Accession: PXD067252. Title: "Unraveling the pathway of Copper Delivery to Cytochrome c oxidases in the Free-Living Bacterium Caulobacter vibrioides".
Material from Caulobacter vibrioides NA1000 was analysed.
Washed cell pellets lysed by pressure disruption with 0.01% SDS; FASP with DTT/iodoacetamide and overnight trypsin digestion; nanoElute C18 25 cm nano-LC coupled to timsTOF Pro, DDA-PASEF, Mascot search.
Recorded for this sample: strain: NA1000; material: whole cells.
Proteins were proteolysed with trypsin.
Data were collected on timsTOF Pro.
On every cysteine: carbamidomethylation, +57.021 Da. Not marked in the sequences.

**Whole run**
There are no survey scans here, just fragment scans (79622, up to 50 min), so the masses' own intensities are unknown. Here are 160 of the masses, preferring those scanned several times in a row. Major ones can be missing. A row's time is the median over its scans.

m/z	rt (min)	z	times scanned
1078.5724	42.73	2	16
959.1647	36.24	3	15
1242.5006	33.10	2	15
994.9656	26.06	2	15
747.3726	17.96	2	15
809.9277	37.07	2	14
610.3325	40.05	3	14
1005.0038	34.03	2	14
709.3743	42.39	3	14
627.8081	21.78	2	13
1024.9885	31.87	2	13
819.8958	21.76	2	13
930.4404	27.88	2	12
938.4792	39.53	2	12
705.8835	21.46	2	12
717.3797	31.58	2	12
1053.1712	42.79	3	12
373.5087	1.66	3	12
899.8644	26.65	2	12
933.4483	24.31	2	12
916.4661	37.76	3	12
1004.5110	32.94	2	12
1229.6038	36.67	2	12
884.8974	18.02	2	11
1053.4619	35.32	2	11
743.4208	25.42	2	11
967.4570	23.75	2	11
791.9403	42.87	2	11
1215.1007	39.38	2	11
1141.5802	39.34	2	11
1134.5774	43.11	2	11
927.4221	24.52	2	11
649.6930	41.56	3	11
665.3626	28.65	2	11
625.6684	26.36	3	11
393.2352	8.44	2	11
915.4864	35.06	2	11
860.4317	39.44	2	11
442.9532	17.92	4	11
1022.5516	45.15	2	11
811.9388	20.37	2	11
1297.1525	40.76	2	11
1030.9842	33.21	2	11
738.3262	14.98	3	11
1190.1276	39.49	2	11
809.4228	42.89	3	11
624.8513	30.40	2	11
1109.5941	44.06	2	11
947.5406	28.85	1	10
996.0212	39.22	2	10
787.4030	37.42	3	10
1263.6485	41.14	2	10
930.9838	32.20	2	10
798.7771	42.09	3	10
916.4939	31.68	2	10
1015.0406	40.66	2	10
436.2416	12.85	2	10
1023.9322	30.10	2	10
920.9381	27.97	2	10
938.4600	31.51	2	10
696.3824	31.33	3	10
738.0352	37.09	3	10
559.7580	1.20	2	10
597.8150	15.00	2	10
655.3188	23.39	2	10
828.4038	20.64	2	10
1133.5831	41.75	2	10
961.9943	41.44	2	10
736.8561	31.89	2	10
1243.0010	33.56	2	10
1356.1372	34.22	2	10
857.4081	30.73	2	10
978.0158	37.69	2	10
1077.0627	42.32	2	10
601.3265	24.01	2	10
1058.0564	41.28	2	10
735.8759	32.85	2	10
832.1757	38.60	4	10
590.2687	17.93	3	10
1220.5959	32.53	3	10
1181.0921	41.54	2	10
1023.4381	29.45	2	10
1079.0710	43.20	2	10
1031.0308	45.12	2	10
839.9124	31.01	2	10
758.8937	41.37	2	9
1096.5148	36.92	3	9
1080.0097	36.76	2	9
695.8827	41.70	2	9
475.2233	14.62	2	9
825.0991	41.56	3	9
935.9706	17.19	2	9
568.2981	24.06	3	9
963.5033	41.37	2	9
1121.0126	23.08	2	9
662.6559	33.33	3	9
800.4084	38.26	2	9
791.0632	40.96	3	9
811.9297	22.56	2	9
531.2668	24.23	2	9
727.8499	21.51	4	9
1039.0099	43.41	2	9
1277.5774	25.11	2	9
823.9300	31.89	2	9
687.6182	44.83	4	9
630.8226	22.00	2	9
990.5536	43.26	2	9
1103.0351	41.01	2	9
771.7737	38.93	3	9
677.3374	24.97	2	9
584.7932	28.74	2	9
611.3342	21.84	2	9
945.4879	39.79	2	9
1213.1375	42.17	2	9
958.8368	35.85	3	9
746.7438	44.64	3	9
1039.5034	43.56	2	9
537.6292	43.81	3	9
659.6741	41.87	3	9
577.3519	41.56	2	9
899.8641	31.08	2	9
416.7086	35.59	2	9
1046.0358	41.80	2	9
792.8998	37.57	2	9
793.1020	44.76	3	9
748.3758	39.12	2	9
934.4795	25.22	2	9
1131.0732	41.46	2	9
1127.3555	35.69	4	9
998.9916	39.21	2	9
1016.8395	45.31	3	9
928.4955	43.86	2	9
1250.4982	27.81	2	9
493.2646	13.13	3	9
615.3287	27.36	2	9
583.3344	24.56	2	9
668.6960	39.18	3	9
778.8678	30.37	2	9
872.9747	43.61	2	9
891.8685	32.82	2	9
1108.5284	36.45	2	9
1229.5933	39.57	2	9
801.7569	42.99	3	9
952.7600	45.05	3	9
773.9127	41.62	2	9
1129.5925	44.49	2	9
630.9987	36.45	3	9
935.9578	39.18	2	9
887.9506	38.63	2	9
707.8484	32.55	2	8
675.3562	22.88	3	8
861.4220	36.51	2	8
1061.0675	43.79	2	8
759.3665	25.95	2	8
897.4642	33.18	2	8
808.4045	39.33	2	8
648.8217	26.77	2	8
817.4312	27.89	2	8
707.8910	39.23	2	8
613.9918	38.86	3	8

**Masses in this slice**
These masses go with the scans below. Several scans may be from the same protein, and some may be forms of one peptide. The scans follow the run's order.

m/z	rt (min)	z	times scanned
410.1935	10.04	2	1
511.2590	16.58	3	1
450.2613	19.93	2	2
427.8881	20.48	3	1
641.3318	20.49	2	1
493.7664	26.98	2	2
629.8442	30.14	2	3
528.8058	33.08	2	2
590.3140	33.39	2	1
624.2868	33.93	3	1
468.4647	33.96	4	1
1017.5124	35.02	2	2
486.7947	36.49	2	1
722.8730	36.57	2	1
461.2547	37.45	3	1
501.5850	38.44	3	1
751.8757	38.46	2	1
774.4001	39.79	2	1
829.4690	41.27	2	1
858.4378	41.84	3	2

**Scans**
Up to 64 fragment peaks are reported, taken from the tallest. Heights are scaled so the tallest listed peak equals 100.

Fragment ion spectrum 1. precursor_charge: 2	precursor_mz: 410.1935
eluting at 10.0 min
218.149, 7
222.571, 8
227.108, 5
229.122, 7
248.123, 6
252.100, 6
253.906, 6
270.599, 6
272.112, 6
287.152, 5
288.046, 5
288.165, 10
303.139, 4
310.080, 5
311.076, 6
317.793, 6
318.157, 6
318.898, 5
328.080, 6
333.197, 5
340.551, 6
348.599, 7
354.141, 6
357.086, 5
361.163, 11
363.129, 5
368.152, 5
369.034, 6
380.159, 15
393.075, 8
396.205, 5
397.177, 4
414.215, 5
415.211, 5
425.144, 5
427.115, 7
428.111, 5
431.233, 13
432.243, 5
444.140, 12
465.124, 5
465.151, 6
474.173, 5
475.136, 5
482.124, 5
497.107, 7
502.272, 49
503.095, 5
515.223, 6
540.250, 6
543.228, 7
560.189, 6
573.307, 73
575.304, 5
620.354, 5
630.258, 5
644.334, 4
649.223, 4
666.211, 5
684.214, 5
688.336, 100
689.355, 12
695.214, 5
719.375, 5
Fragment ions: y3 +QQR 431.233, y4 +A 502.272, y5 +A 573.307, y6 +D 688.336, y3-NH3 414.215
Best candidate: MDAAQQR
Confidence: confident

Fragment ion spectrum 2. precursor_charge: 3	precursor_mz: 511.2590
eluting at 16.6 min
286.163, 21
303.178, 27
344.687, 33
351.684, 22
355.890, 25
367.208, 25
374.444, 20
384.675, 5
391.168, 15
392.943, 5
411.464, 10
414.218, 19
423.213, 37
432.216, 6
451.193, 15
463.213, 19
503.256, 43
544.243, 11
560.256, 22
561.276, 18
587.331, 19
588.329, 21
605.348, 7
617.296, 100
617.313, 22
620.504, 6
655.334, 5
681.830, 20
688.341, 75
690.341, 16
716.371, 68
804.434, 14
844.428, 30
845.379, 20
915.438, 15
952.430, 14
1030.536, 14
Fragment ions: y2 +QR 303.178, y3 +E 432.216, y4 +A 503.256, y6 +GG 617.296, y7 +A 688.341, b5 587.331, b6 +E 716.371, b7 +Q 844.428
Best candidate: LGRPYEQAGGAEQR
Confidence: confident

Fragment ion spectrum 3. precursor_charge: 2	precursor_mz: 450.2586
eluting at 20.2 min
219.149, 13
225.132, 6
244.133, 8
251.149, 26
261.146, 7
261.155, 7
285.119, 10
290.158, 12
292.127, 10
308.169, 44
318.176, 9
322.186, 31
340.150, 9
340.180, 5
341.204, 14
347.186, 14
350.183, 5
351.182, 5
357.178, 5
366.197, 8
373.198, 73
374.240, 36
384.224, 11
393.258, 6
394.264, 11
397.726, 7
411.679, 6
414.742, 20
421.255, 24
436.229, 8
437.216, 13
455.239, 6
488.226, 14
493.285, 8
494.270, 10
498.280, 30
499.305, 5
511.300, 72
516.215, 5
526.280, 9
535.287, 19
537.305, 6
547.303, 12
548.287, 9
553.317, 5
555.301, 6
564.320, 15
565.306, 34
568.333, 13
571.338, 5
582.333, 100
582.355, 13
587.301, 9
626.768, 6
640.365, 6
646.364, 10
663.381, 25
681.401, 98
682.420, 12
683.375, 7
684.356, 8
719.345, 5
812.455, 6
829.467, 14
Fragment ions: y2 +NK 261.155, y3 +L 374.240, y4 +H 511.300, y5 +A 582.333, y6 +V 681.401, y6 2+ 341.204, y7 2+ +F 414.742, b3 +AFV 318.176, b5 +AH 526.280, y2-NH3 244.133, y4-H2O 493.285, y4-NH3 494.270, y5-NH3 565.306, a5 498.280, int VAH 308.169, int AHL 322.186, int VAHL 421.255, int AHLN 436.229, int FVAH 455.239
Best candidate: AFVAHLNK
Confidence: confident

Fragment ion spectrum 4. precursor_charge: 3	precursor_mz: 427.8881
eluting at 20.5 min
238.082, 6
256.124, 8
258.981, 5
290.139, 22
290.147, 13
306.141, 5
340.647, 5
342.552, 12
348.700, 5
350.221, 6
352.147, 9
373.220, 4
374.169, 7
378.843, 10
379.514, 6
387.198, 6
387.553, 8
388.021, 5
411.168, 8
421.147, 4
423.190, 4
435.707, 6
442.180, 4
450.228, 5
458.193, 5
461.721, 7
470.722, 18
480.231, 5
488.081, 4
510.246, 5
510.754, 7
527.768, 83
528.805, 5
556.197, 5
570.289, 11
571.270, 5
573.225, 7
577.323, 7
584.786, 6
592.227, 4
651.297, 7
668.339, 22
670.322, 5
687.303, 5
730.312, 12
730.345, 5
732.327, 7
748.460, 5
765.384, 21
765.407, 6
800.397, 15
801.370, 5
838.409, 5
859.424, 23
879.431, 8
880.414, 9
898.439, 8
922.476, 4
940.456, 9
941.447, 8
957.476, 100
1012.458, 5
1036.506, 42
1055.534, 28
Fragment ions: y2 +DR 290.147, y6 2+ 374.169, y8 +PL 957.476, y9 2+ +P 527.768, y10 2+ +N 584.786, b7 748.460, y5-H2O 573.225, y6-NH3 730.312, y8-NH3 940.456, y8-NH3 2+ 470.722, y9-H2O 1036.506, int PLRGED 668.339
Best candidate: LNPPLRGEDDR
Confidence: confident

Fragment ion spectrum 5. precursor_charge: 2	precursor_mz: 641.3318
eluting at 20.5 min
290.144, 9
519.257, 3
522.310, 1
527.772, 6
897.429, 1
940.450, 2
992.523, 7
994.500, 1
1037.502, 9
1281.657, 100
Fragment ions: y2 +DR 290.144, y9 2+ 527.772, b9 992.523, y8-NH3 940.450, y9-NH3 1037.502, y9-NH3 2+ 519.257, parent 1281.657
Best candidate: LNPPLRGEDDR
Confidence: possible

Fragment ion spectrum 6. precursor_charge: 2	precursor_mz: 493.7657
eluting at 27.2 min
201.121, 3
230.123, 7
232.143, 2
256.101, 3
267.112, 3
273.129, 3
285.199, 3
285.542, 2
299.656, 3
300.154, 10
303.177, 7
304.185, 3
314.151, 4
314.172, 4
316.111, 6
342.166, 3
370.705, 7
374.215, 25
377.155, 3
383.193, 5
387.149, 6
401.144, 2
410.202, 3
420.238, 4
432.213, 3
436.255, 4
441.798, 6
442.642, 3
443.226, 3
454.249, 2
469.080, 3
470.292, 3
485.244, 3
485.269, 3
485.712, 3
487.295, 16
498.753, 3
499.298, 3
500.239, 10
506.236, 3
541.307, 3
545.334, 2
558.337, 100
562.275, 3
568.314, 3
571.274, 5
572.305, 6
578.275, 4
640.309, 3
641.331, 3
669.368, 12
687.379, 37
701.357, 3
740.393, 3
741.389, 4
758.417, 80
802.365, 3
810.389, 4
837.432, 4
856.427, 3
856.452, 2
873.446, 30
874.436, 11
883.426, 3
Fragment ions: y2 +GR 232.143, y3 +A 303.177, y4 +A 374.215, y5 +L 487.295, y6 +A 558.337, y7 +E 687.379, y8 +A 758.417, y9 +D 873.446, b3 +IDA 300.154, b5 +EA 500.239, y6-NH3 541.307, y7-H2O 669.368, y8-H2O 740.393, y8-NH3 741.389, y8-H2O 2+ 370.705, y9-NH3 856.427, a2 201.121, parent-NH3 2+ 485.244, int EAL 314.172, int DAEA 387.149
Best candidate: IDAEALAAGR
Confidence: confident

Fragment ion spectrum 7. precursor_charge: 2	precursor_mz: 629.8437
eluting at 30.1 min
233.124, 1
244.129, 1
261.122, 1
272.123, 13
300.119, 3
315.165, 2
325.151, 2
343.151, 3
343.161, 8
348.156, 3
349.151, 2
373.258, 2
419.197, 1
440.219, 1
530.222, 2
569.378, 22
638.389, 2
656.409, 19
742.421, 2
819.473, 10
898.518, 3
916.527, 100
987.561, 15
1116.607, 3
Fragment ions: y3 +VVR 373.258, y5 +PV 569.378, y6 +S 656.409, y7 +Y 819.473, y8 +P 916.527, y9 +A 987.561, y10 +E 1116.607, b3 +AAE 272.123, b4 +A 343.161, b5 +P 440.219, y8-H2O 898.518, b4-H2O 325.151, a3 244.129, a4 315.165, int PY 261.122, int PYS 348.156
Best candidate: AAEAPYSPVVVR
Confidence: confident

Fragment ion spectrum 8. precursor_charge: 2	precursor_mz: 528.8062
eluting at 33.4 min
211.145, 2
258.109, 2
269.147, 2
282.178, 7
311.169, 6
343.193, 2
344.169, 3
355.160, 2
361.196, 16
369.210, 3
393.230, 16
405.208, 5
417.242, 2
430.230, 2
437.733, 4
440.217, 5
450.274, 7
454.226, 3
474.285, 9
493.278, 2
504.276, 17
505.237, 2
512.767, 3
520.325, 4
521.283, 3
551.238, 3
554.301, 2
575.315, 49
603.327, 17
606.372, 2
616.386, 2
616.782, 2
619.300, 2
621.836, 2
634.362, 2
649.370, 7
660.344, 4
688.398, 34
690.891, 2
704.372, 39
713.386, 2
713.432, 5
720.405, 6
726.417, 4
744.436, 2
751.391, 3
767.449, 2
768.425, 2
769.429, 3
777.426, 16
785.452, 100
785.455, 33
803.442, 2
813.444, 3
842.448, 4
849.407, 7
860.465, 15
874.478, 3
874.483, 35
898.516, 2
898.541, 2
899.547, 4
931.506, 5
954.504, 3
Fragment ions: y3 +TER 405.208, y4 +V 504.276, y5 +A 575.315, y6 +L 688.398, y7 +P 785.452, y7 2+ 393.230, y8 +L 898.541, b4 369.210, y7-H2O 767.449, y7-NH3 768.425, int LP 211.145
Best candidate: SALPLAVTER
Confidence: confident
Likely co-fragmented peptide: LAPGAEVFVR, 2+, precursor 529.80. Ions: y4 520.325, y5 649.370, y6 720.405, y7 777.426, y8 874.478

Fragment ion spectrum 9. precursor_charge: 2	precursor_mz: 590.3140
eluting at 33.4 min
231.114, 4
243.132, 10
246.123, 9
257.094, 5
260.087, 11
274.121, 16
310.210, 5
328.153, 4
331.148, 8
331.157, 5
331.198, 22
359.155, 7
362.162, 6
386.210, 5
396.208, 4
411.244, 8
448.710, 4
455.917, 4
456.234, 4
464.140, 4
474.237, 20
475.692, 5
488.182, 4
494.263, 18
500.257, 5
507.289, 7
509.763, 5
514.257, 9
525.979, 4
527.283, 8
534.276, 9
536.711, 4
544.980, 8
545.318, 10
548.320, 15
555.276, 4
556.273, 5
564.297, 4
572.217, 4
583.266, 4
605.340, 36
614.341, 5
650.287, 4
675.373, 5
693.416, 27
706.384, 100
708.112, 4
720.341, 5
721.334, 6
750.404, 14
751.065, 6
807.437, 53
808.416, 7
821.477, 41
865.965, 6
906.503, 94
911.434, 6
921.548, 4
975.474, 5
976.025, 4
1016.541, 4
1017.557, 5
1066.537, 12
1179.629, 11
Fragment ions: y3 +PSK 331.198, y4 +Y 494.263, y7 +LTI 821.477, y7 2+ 411.244, b3 +SGD 260.087, b4 +V 359.155, y9-H2O 1017.557, b6-H2O 555.276, parent 1179.629
Best candidate: SGDVLTIYPSK
Confidence: probable

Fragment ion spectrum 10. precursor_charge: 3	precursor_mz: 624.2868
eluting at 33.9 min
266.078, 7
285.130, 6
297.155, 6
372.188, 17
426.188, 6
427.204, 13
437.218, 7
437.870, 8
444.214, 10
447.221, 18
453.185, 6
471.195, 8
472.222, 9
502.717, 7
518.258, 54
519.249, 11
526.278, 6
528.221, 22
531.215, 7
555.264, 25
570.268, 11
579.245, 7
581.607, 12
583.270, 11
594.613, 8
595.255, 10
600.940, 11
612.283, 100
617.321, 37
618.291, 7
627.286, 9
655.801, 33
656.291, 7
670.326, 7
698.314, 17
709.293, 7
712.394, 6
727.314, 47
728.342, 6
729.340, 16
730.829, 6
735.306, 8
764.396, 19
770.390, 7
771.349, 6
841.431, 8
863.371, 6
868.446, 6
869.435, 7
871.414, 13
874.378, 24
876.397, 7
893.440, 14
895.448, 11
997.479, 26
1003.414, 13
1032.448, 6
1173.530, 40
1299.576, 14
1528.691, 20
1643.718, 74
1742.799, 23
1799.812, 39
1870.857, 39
Fragment ions: y3 +HDR 427.204, y5 +GA 555.264, y6 +G 612.283, y7 +D 727.314, y8 +F 874.378, y9 +E 1003.414, y11 +GL 1173.530, y12 2+ +H 655.801, y13 2+ +F 729.340, y14 +A 1528.691, y15 +D 1643.718, y16 +V 1742.799, y17 +G 1799.812, b7 698.314, b9 +GL 868.446, b10 +E 997.479, y6-NH3 595.255, y7-H2O 709.293, y16-NH3 2+ 863.371, parent-H2O 3+ 618.291, parent 1870.857, int HGLE 437.218
Best candidate: AGVDAFHGLEFDGGAHDR
Confidence: confident

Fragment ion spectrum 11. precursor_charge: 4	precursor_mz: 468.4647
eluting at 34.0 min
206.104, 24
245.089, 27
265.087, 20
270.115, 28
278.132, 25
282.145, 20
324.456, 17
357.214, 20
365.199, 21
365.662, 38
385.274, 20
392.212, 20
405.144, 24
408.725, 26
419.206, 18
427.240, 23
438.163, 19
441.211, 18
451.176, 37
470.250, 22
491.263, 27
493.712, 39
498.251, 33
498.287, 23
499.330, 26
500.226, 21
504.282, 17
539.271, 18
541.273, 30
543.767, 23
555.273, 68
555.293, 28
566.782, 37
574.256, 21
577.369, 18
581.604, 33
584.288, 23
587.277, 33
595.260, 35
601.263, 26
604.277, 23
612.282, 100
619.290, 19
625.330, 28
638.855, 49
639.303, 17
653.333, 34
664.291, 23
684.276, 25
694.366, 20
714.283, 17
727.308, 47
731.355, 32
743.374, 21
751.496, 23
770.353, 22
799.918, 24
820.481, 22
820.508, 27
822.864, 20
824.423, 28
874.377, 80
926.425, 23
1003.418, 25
The same neutral mass as scan 10, at another charge and at about the same time. Recurring here: scan 10's y5, y6, y7, y8 and y9.
Fragment ions: y4 498.251, y5 +G 555.273, y5 2+ 278.132, y6 +G 612.282, y7 +D 727.308, y8 +F 874.377, y9 +E 1003.418, y11 2+ +GL 587.277, y16 3+ 581.604, y6-NH3 595.260
Best candidate: AGVDAFHGLEFDGGAHDR
Confidence: probable

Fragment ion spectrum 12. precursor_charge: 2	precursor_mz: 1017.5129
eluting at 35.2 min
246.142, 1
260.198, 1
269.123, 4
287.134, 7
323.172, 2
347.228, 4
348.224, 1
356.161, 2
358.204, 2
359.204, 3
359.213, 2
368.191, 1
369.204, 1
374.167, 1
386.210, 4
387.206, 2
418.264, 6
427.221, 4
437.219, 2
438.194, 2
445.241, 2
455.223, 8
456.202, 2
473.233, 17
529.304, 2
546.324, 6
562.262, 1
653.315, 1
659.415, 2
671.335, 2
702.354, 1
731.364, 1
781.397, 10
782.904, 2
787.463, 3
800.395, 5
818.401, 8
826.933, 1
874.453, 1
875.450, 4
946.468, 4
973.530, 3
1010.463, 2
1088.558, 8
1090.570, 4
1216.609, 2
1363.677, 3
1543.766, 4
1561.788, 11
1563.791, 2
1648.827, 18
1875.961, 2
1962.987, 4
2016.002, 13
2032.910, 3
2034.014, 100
Fragment ions: y2 +LK 260.198, y3 +S 347.228, y4 +A 418.264, y5 +Q 546.324, y6 +I 659.415, y7 +Q 787.463, y9 +GE 973.530, y10 +N[Deamidated] 1088.558, y11 +Q 1216.609, y12 +F 1363.677, y14 +PT 1561.788, y14 2+ 781.397, y15 +S 1648.827, y16 2+ +V 874.453, y17 +Q 1875.961, y18 +S 1962.987, b3 +ASQ 287.134, b4 +V 386.210, b5 +S 473.233, b7 +PT 671.335, b8 +F 818.401, b9 +Q 946.468, y5-NH3 529.304, y14-H2O 1543.766, b3-H2O 269.123, b4-H2O 368.191, b5-H2O 455.223, b5-NH3 456.202, b7-H2O 653.315, b8-H2O 800.395, a5 445.241, parent 2034.014
Best candidate: ASQVSPTFQN[Deamidated]GEQIQASLK
Confidence: confident

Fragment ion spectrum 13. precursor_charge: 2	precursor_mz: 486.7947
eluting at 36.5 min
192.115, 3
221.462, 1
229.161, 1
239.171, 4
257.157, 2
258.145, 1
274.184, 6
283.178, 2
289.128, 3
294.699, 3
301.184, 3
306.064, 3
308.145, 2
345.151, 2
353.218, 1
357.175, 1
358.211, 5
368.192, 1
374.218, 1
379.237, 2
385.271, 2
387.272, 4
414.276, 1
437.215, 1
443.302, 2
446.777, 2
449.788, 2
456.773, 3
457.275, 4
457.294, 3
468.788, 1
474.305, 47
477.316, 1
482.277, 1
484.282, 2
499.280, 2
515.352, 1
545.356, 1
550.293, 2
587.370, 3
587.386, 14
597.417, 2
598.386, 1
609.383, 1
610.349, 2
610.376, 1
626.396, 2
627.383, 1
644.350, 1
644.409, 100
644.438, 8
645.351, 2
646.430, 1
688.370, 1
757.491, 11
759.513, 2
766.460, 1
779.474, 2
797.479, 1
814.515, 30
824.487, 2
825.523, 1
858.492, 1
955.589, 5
Fragment ions: y2 +VR 274.184, y3 +L 387.272, y4 +S 474.305, y5 +L 587.386, y6 +G 644.409, y7 +L 757.491, y8 +G 814.515, b6 499.280, y2-NH3 257.157, y4-NH3 457.275, y6-H2O 626.396, y6-NH3 627.383, y8-NH3 797.479, b5-H2O 368.192, int GLS 258.145
Best candidate: GTGLGLSLVR
Confidence: confident

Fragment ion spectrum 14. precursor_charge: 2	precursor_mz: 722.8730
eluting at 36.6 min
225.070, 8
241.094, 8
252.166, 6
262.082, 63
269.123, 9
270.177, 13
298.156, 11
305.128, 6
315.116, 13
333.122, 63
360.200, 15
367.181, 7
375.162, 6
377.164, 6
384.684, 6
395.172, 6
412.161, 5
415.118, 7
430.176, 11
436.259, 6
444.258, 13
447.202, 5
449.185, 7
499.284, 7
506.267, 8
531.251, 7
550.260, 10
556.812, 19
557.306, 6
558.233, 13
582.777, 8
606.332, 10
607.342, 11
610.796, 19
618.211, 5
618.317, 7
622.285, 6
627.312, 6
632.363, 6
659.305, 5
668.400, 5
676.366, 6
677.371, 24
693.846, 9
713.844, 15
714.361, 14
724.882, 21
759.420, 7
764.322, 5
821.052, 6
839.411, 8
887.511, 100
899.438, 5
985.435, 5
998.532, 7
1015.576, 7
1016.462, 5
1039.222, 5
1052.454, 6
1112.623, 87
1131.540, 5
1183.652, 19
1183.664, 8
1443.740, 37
Fragment ions: y3 +NAR 360.200, y5 +FV 606.332, y6 +A 677.371, y8 +PL 887.511, y8 2+ 444.258, y9 +Q 1015.576, y10 +P 1112.623, y10 2+ 556.812, y11 +A 1183.664, b2 +M[Oxidation]N 262.082, b3 +A 333.122, b4 +P 430.176, b5 +Q 558.233, b8 +PLA 839.411, y9-NH3 998.532, b3-CH4SO 269.123, b3-H2O 315.116, b4-H2O 412.161, a3 305.128, parent-NH3 2+ 714.361, int PQPL 436.259
Best candidate: M[Oxidation]NAPQPLAFVNAR
Confidence: confident

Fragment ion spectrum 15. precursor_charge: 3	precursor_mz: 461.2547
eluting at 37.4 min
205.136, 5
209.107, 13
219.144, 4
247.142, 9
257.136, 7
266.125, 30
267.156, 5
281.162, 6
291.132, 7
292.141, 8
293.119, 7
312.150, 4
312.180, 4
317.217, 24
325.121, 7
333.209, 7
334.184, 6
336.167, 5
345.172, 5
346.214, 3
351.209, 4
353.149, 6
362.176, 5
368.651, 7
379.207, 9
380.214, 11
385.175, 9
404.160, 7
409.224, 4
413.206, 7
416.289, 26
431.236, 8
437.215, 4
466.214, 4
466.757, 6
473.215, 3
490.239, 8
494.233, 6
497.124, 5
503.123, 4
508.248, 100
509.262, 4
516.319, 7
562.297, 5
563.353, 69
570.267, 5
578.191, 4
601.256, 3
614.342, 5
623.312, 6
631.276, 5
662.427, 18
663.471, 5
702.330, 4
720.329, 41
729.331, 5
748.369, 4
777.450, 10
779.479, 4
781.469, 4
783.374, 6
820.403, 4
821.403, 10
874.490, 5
Fragment ions: y3 +LGK 317.217, y4 +V 416.289, y5 +F 563.353, y6 +V 662.427, y7 +D 777.450, y8 +P 874.490, b2 +AH 209.107, b3 +G 266.125, b4 +L 379.207, b5 +E 508.248, b7 +PD 720.329, b5-H2O 490.239, b7-H2O 702.330, int VF 247.142, int VFV 346.214, int HGLE 437.215
Best candidate: AHGLEPDVFVLGK
Confidence: confident

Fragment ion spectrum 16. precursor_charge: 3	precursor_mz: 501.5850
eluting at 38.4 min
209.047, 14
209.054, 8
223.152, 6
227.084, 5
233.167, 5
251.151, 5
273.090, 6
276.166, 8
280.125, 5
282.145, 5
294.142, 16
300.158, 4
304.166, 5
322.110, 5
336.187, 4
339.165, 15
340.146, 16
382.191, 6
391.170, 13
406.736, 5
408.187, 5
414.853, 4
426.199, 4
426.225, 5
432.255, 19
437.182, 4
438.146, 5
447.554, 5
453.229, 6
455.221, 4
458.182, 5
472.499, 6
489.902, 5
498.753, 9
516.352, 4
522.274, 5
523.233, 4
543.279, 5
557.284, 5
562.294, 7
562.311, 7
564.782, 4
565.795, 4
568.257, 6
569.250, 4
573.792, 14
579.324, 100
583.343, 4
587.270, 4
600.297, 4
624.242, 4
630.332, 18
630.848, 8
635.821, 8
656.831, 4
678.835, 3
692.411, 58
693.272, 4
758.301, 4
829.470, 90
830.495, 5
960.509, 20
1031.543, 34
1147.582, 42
Fragment ions: y2 +TR 276.166, y4 +GV 432.255, y5 +F 579.324, y6 +L 692.411, y7 +H 829.470, y8 +M 960.509, y9 +A 1031.543, y10 2+ +D 573.792, y11 2+ +I 630.332, y5-NH3 562.294, y10-H2O 2+ 564.782, y12-NH3 2+ 678.835, b3-H2O 339.165, b3-NH3 340.146, int HL 251.151, int IDA 300.158, int FGV 304.166, int MHL 382.191, int AMHL 453.229
Best candidate: ENIDAMHLFGVTR
Confidence: confident

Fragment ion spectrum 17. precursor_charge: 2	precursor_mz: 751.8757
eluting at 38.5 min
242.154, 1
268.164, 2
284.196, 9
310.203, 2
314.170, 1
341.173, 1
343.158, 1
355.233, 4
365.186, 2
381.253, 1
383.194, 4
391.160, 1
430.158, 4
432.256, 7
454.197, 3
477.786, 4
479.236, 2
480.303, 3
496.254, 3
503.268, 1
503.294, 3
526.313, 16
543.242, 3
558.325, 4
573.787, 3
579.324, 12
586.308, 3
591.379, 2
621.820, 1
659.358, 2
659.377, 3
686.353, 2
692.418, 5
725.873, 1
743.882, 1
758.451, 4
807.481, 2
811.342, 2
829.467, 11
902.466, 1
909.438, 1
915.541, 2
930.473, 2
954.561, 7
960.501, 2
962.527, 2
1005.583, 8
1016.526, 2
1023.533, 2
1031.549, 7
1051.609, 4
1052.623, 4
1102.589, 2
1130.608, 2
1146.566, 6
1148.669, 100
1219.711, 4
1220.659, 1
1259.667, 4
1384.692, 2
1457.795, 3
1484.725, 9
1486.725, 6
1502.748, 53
The same neutral mass as scan 16, at another charge and at about the same time. The peaks in common include that scan's y4, y5, y6, y7, y8, y9 and y10 2+.
Fragment ions: y4 432.256, y5 +F 579.324, y6 +L 692.418, y7 +H 829.467, y8 +M 960.501, y9 +A 1031.549, y10 +D 1146.566, y10 2+ 573.787, y11 +I 1259.667, b5 543.242, b7 +MH 811.342, y11-NH3 2+ 621.820, b4-H2O 454.197, parent 1502.748
Best candidate: ENIDAMHLFGVTR
Confidence: confident
Likely co-fragmented peptide: GLLAPPPVVTPQVSK, 2+, precursor 751.95. Ions: b3 284.196, b4 355.233, y5 558.325, y6 659.377, y9 954.561, y10 1051.609, y11 1148.669, y12 1219.711

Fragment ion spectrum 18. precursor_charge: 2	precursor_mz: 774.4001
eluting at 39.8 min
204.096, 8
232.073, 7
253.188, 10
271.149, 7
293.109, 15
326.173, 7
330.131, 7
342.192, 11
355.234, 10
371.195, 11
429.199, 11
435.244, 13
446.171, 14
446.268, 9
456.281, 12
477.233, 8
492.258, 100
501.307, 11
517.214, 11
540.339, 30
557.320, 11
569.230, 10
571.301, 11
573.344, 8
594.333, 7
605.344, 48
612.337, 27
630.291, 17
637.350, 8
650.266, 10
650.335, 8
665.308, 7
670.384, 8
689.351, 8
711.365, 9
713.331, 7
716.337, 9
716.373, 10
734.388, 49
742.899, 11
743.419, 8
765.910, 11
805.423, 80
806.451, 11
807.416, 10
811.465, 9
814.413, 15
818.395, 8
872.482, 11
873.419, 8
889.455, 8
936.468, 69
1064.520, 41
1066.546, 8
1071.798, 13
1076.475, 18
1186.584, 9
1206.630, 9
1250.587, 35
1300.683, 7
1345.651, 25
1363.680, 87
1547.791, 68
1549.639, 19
Fragment ions: y3 +LM[Oxidation]R 435.244, y4 +G 492.258, y5 +I 605.344, y6 +E 734.388, y7 +A 805.423, y8 +M 936.468, y9 +Q 1064.520, y11 +GE 1250.587, y12 +L 1363.680, b4 355.234, b6 +EQ 612.337, b8 +MA 814.413, y6-CH4SO 670.384, y6-H2O 716.373, y11-CH4SO 1186.584, y12-H2O 1345.651, b6-H2O 594.333, parent 1547.791, int AEIG 371.195, int GEQM 446.171
Best candidate: ALLGEQMAEIGLM[Oxidation]R
Confidence: confident

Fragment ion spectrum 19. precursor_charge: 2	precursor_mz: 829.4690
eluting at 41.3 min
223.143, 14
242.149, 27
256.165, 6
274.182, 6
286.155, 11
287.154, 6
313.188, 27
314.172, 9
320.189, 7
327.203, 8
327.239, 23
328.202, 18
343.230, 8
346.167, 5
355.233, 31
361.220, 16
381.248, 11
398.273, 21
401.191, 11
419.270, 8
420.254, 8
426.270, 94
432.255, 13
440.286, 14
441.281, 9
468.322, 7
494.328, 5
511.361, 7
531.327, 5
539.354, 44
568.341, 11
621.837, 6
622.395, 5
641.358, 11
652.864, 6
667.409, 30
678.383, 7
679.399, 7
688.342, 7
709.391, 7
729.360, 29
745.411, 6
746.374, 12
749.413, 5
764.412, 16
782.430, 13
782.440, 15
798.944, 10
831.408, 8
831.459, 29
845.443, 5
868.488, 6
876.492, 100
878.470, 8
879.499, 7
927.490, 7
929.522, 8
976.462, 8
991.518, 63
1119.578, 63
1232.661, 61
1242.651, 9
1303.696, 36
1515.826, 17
Fragment ions: y3 +SVR 361.220, y4 +A 432.255, y5 +V 531.327, y8 +PTF 876.492, y9 +D 991.518, y10 +Q 1119.578, y11 +L 1232.661, y12 +A 1303.696, b3 +AAV 242.149, b4 +L 355.233, b5 +A 426.270, b6 +L 539.354, b7 +Q 667.409, b8 +D 782.440, b9 +P 879.499, a4 327.239, a5 398.273, a6 511.361, int ALQ 313.188
Best candidate: AAVLALQDPTFVASVR
Confidence: confident

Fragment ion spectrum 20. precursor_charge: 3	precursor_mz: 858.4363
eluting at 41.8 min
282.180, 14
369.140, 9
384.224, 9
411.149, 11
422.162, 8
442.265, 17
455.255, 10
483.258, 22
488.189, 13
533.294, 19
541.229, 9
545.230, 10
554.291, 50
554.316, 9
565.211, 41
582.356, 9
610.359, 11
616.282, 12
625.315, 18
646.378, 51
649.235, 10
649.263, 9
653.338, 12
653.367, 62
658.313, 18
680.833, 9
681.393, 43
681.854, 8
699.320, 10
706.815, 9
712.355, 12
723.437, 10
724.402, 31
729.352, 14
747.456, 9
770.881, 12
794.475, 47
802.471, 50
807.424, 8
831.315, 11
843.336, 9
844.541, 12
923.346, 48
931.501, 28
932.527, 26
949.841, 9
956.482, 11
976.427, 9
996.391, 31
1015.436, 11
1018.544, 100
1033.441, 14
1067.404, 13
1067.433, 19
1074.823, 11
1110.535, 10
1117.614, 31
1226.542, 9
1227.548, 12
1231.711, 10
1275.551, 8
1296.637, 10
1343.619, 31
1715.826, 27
Fragment ions: y5 533.294, y6 +I 646.378, y8 +GV 802.471, y9 +E 931.501, y10 +S 1018.544, y11 +V 1117.614, b9 976.427, b10 +G 1033.441, b14 1343.619, b10-H2O 1015.436, b13-H2O 1226.542, b13-H2O isotope 1227.548
Best candidate: LVDPESGYDGPGGVIVSEGVITDVAK
Confidence: probable

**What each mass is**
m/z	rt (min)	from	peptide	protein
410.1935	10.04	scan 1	MDAAQQR	Glutamate-1-semialdehyde 2,1-aminomutase (A0A0H3CCT4)
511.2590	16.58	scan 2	LGRPYEQAGGAEQR	divJ
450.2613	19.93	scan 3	AFVAHLNK	DUF2336 domain-containing protein (A0A0H3CC06)
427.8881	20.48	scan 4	LNPPLRGEDDR	Dihydroorotase (A0A0H3CAV9)
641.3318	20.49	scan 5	LNPPLRGEDDR (uncertain)	Dihydroorotase (A0A0H3CAV9), if the peptide is right
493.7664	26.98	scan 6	IDAEALAAGR	divJ
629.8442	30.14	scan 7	AAEAPYSPVVVR	Uncharacterized protein (A0A0H3C615)
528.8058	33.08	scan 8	SALPLAVTER	DUF2336 domain-containing protein (A0A0H3CC06)
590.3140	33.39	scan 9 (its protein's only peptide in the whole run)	SGDVLTIYPSK	Antitoxin (A0A258DF77) (rests on one peptide)
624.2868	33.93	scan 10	AGVDAFHGLEFDGGAHDR	DUF2336 domain-containing protein (A0A0H3CC06)
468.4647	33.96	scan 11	AGVDAFHGLEFDGGAHDR	DUF2336 domain-containing protein (A0A0H3CC06)
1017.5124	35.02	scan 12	ASQVSPTFQN[Deamidated]GEQIQASLK	Uncharacterized protein (A0A0H3C615)
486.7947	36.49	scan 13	GTGLGLSLVR	divJ
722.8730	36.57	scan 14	M[Oxidation]NAPQPLAFVNAR	Dihydroorotase (A0A0H3CAV9)
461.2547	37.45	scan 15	AHGLEPDVFVLGK	Glutamate-1-semialdehyde 2,1-aminomutase (A0A0H3CCT4)
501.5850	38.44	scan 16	ENIDAMHLFGVTR	Methyltransferase (A0A0H3C429)
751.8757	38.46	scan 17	ENIDAMHLFGVTR	Methyltransferase (A0A0H3C429)
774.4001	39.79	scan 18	ALLGEQMAEIGLM[Oxidation]R	Dihydroorotase (A0A0H3CAV9)
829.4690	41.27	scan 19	AAVLALQDPTFVASVR	Uncharacterized protein (A0A0H3C615)
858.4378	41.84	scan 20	LVDPESGYDGPGGVIVSEGVITDVAK	Dihydroorotase (A0A0H3CAV9)

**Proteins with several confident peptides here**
- Scans 1 and 15: 2 peptides of Glutamate-1-semialdehyde 2,1-aminomutase (CCNA_03241, A0A0H3CCT4). These scans cover residues 286-298 and 319-325 of its 466 residues.
- Scans 2, 6 and 13: 3 peptides of Histidine protein kinase DivJ (divJ, Q03228). These scans cover residues 320-329, 498-511 and 514-523 of its 597 residues.
- Scans 3, 8, 10 and 11: 3 peptides of DUF2336 domain-containing protein (CCNA_02408, A0A0H3CC06). These scans cover residues 184-193, 244-251 and 318-335 of its 377 residues.
- Scans 4, 14, 18 and 20: 4 peptides of Dihydroorotase (CCNA_02526, A0A0H3CAV9). These scans cover residues 1-39, 137-150 and 285-295 of its 433 residues. Scan 5 may belong here too.
- Scans 7, 12 and 19: 3 peptides of Uncharacterized protein (CCNA_00519, A0A0H3C615). These scans cover residues 66-84, 102-117 and 232-243 of its 358 residues.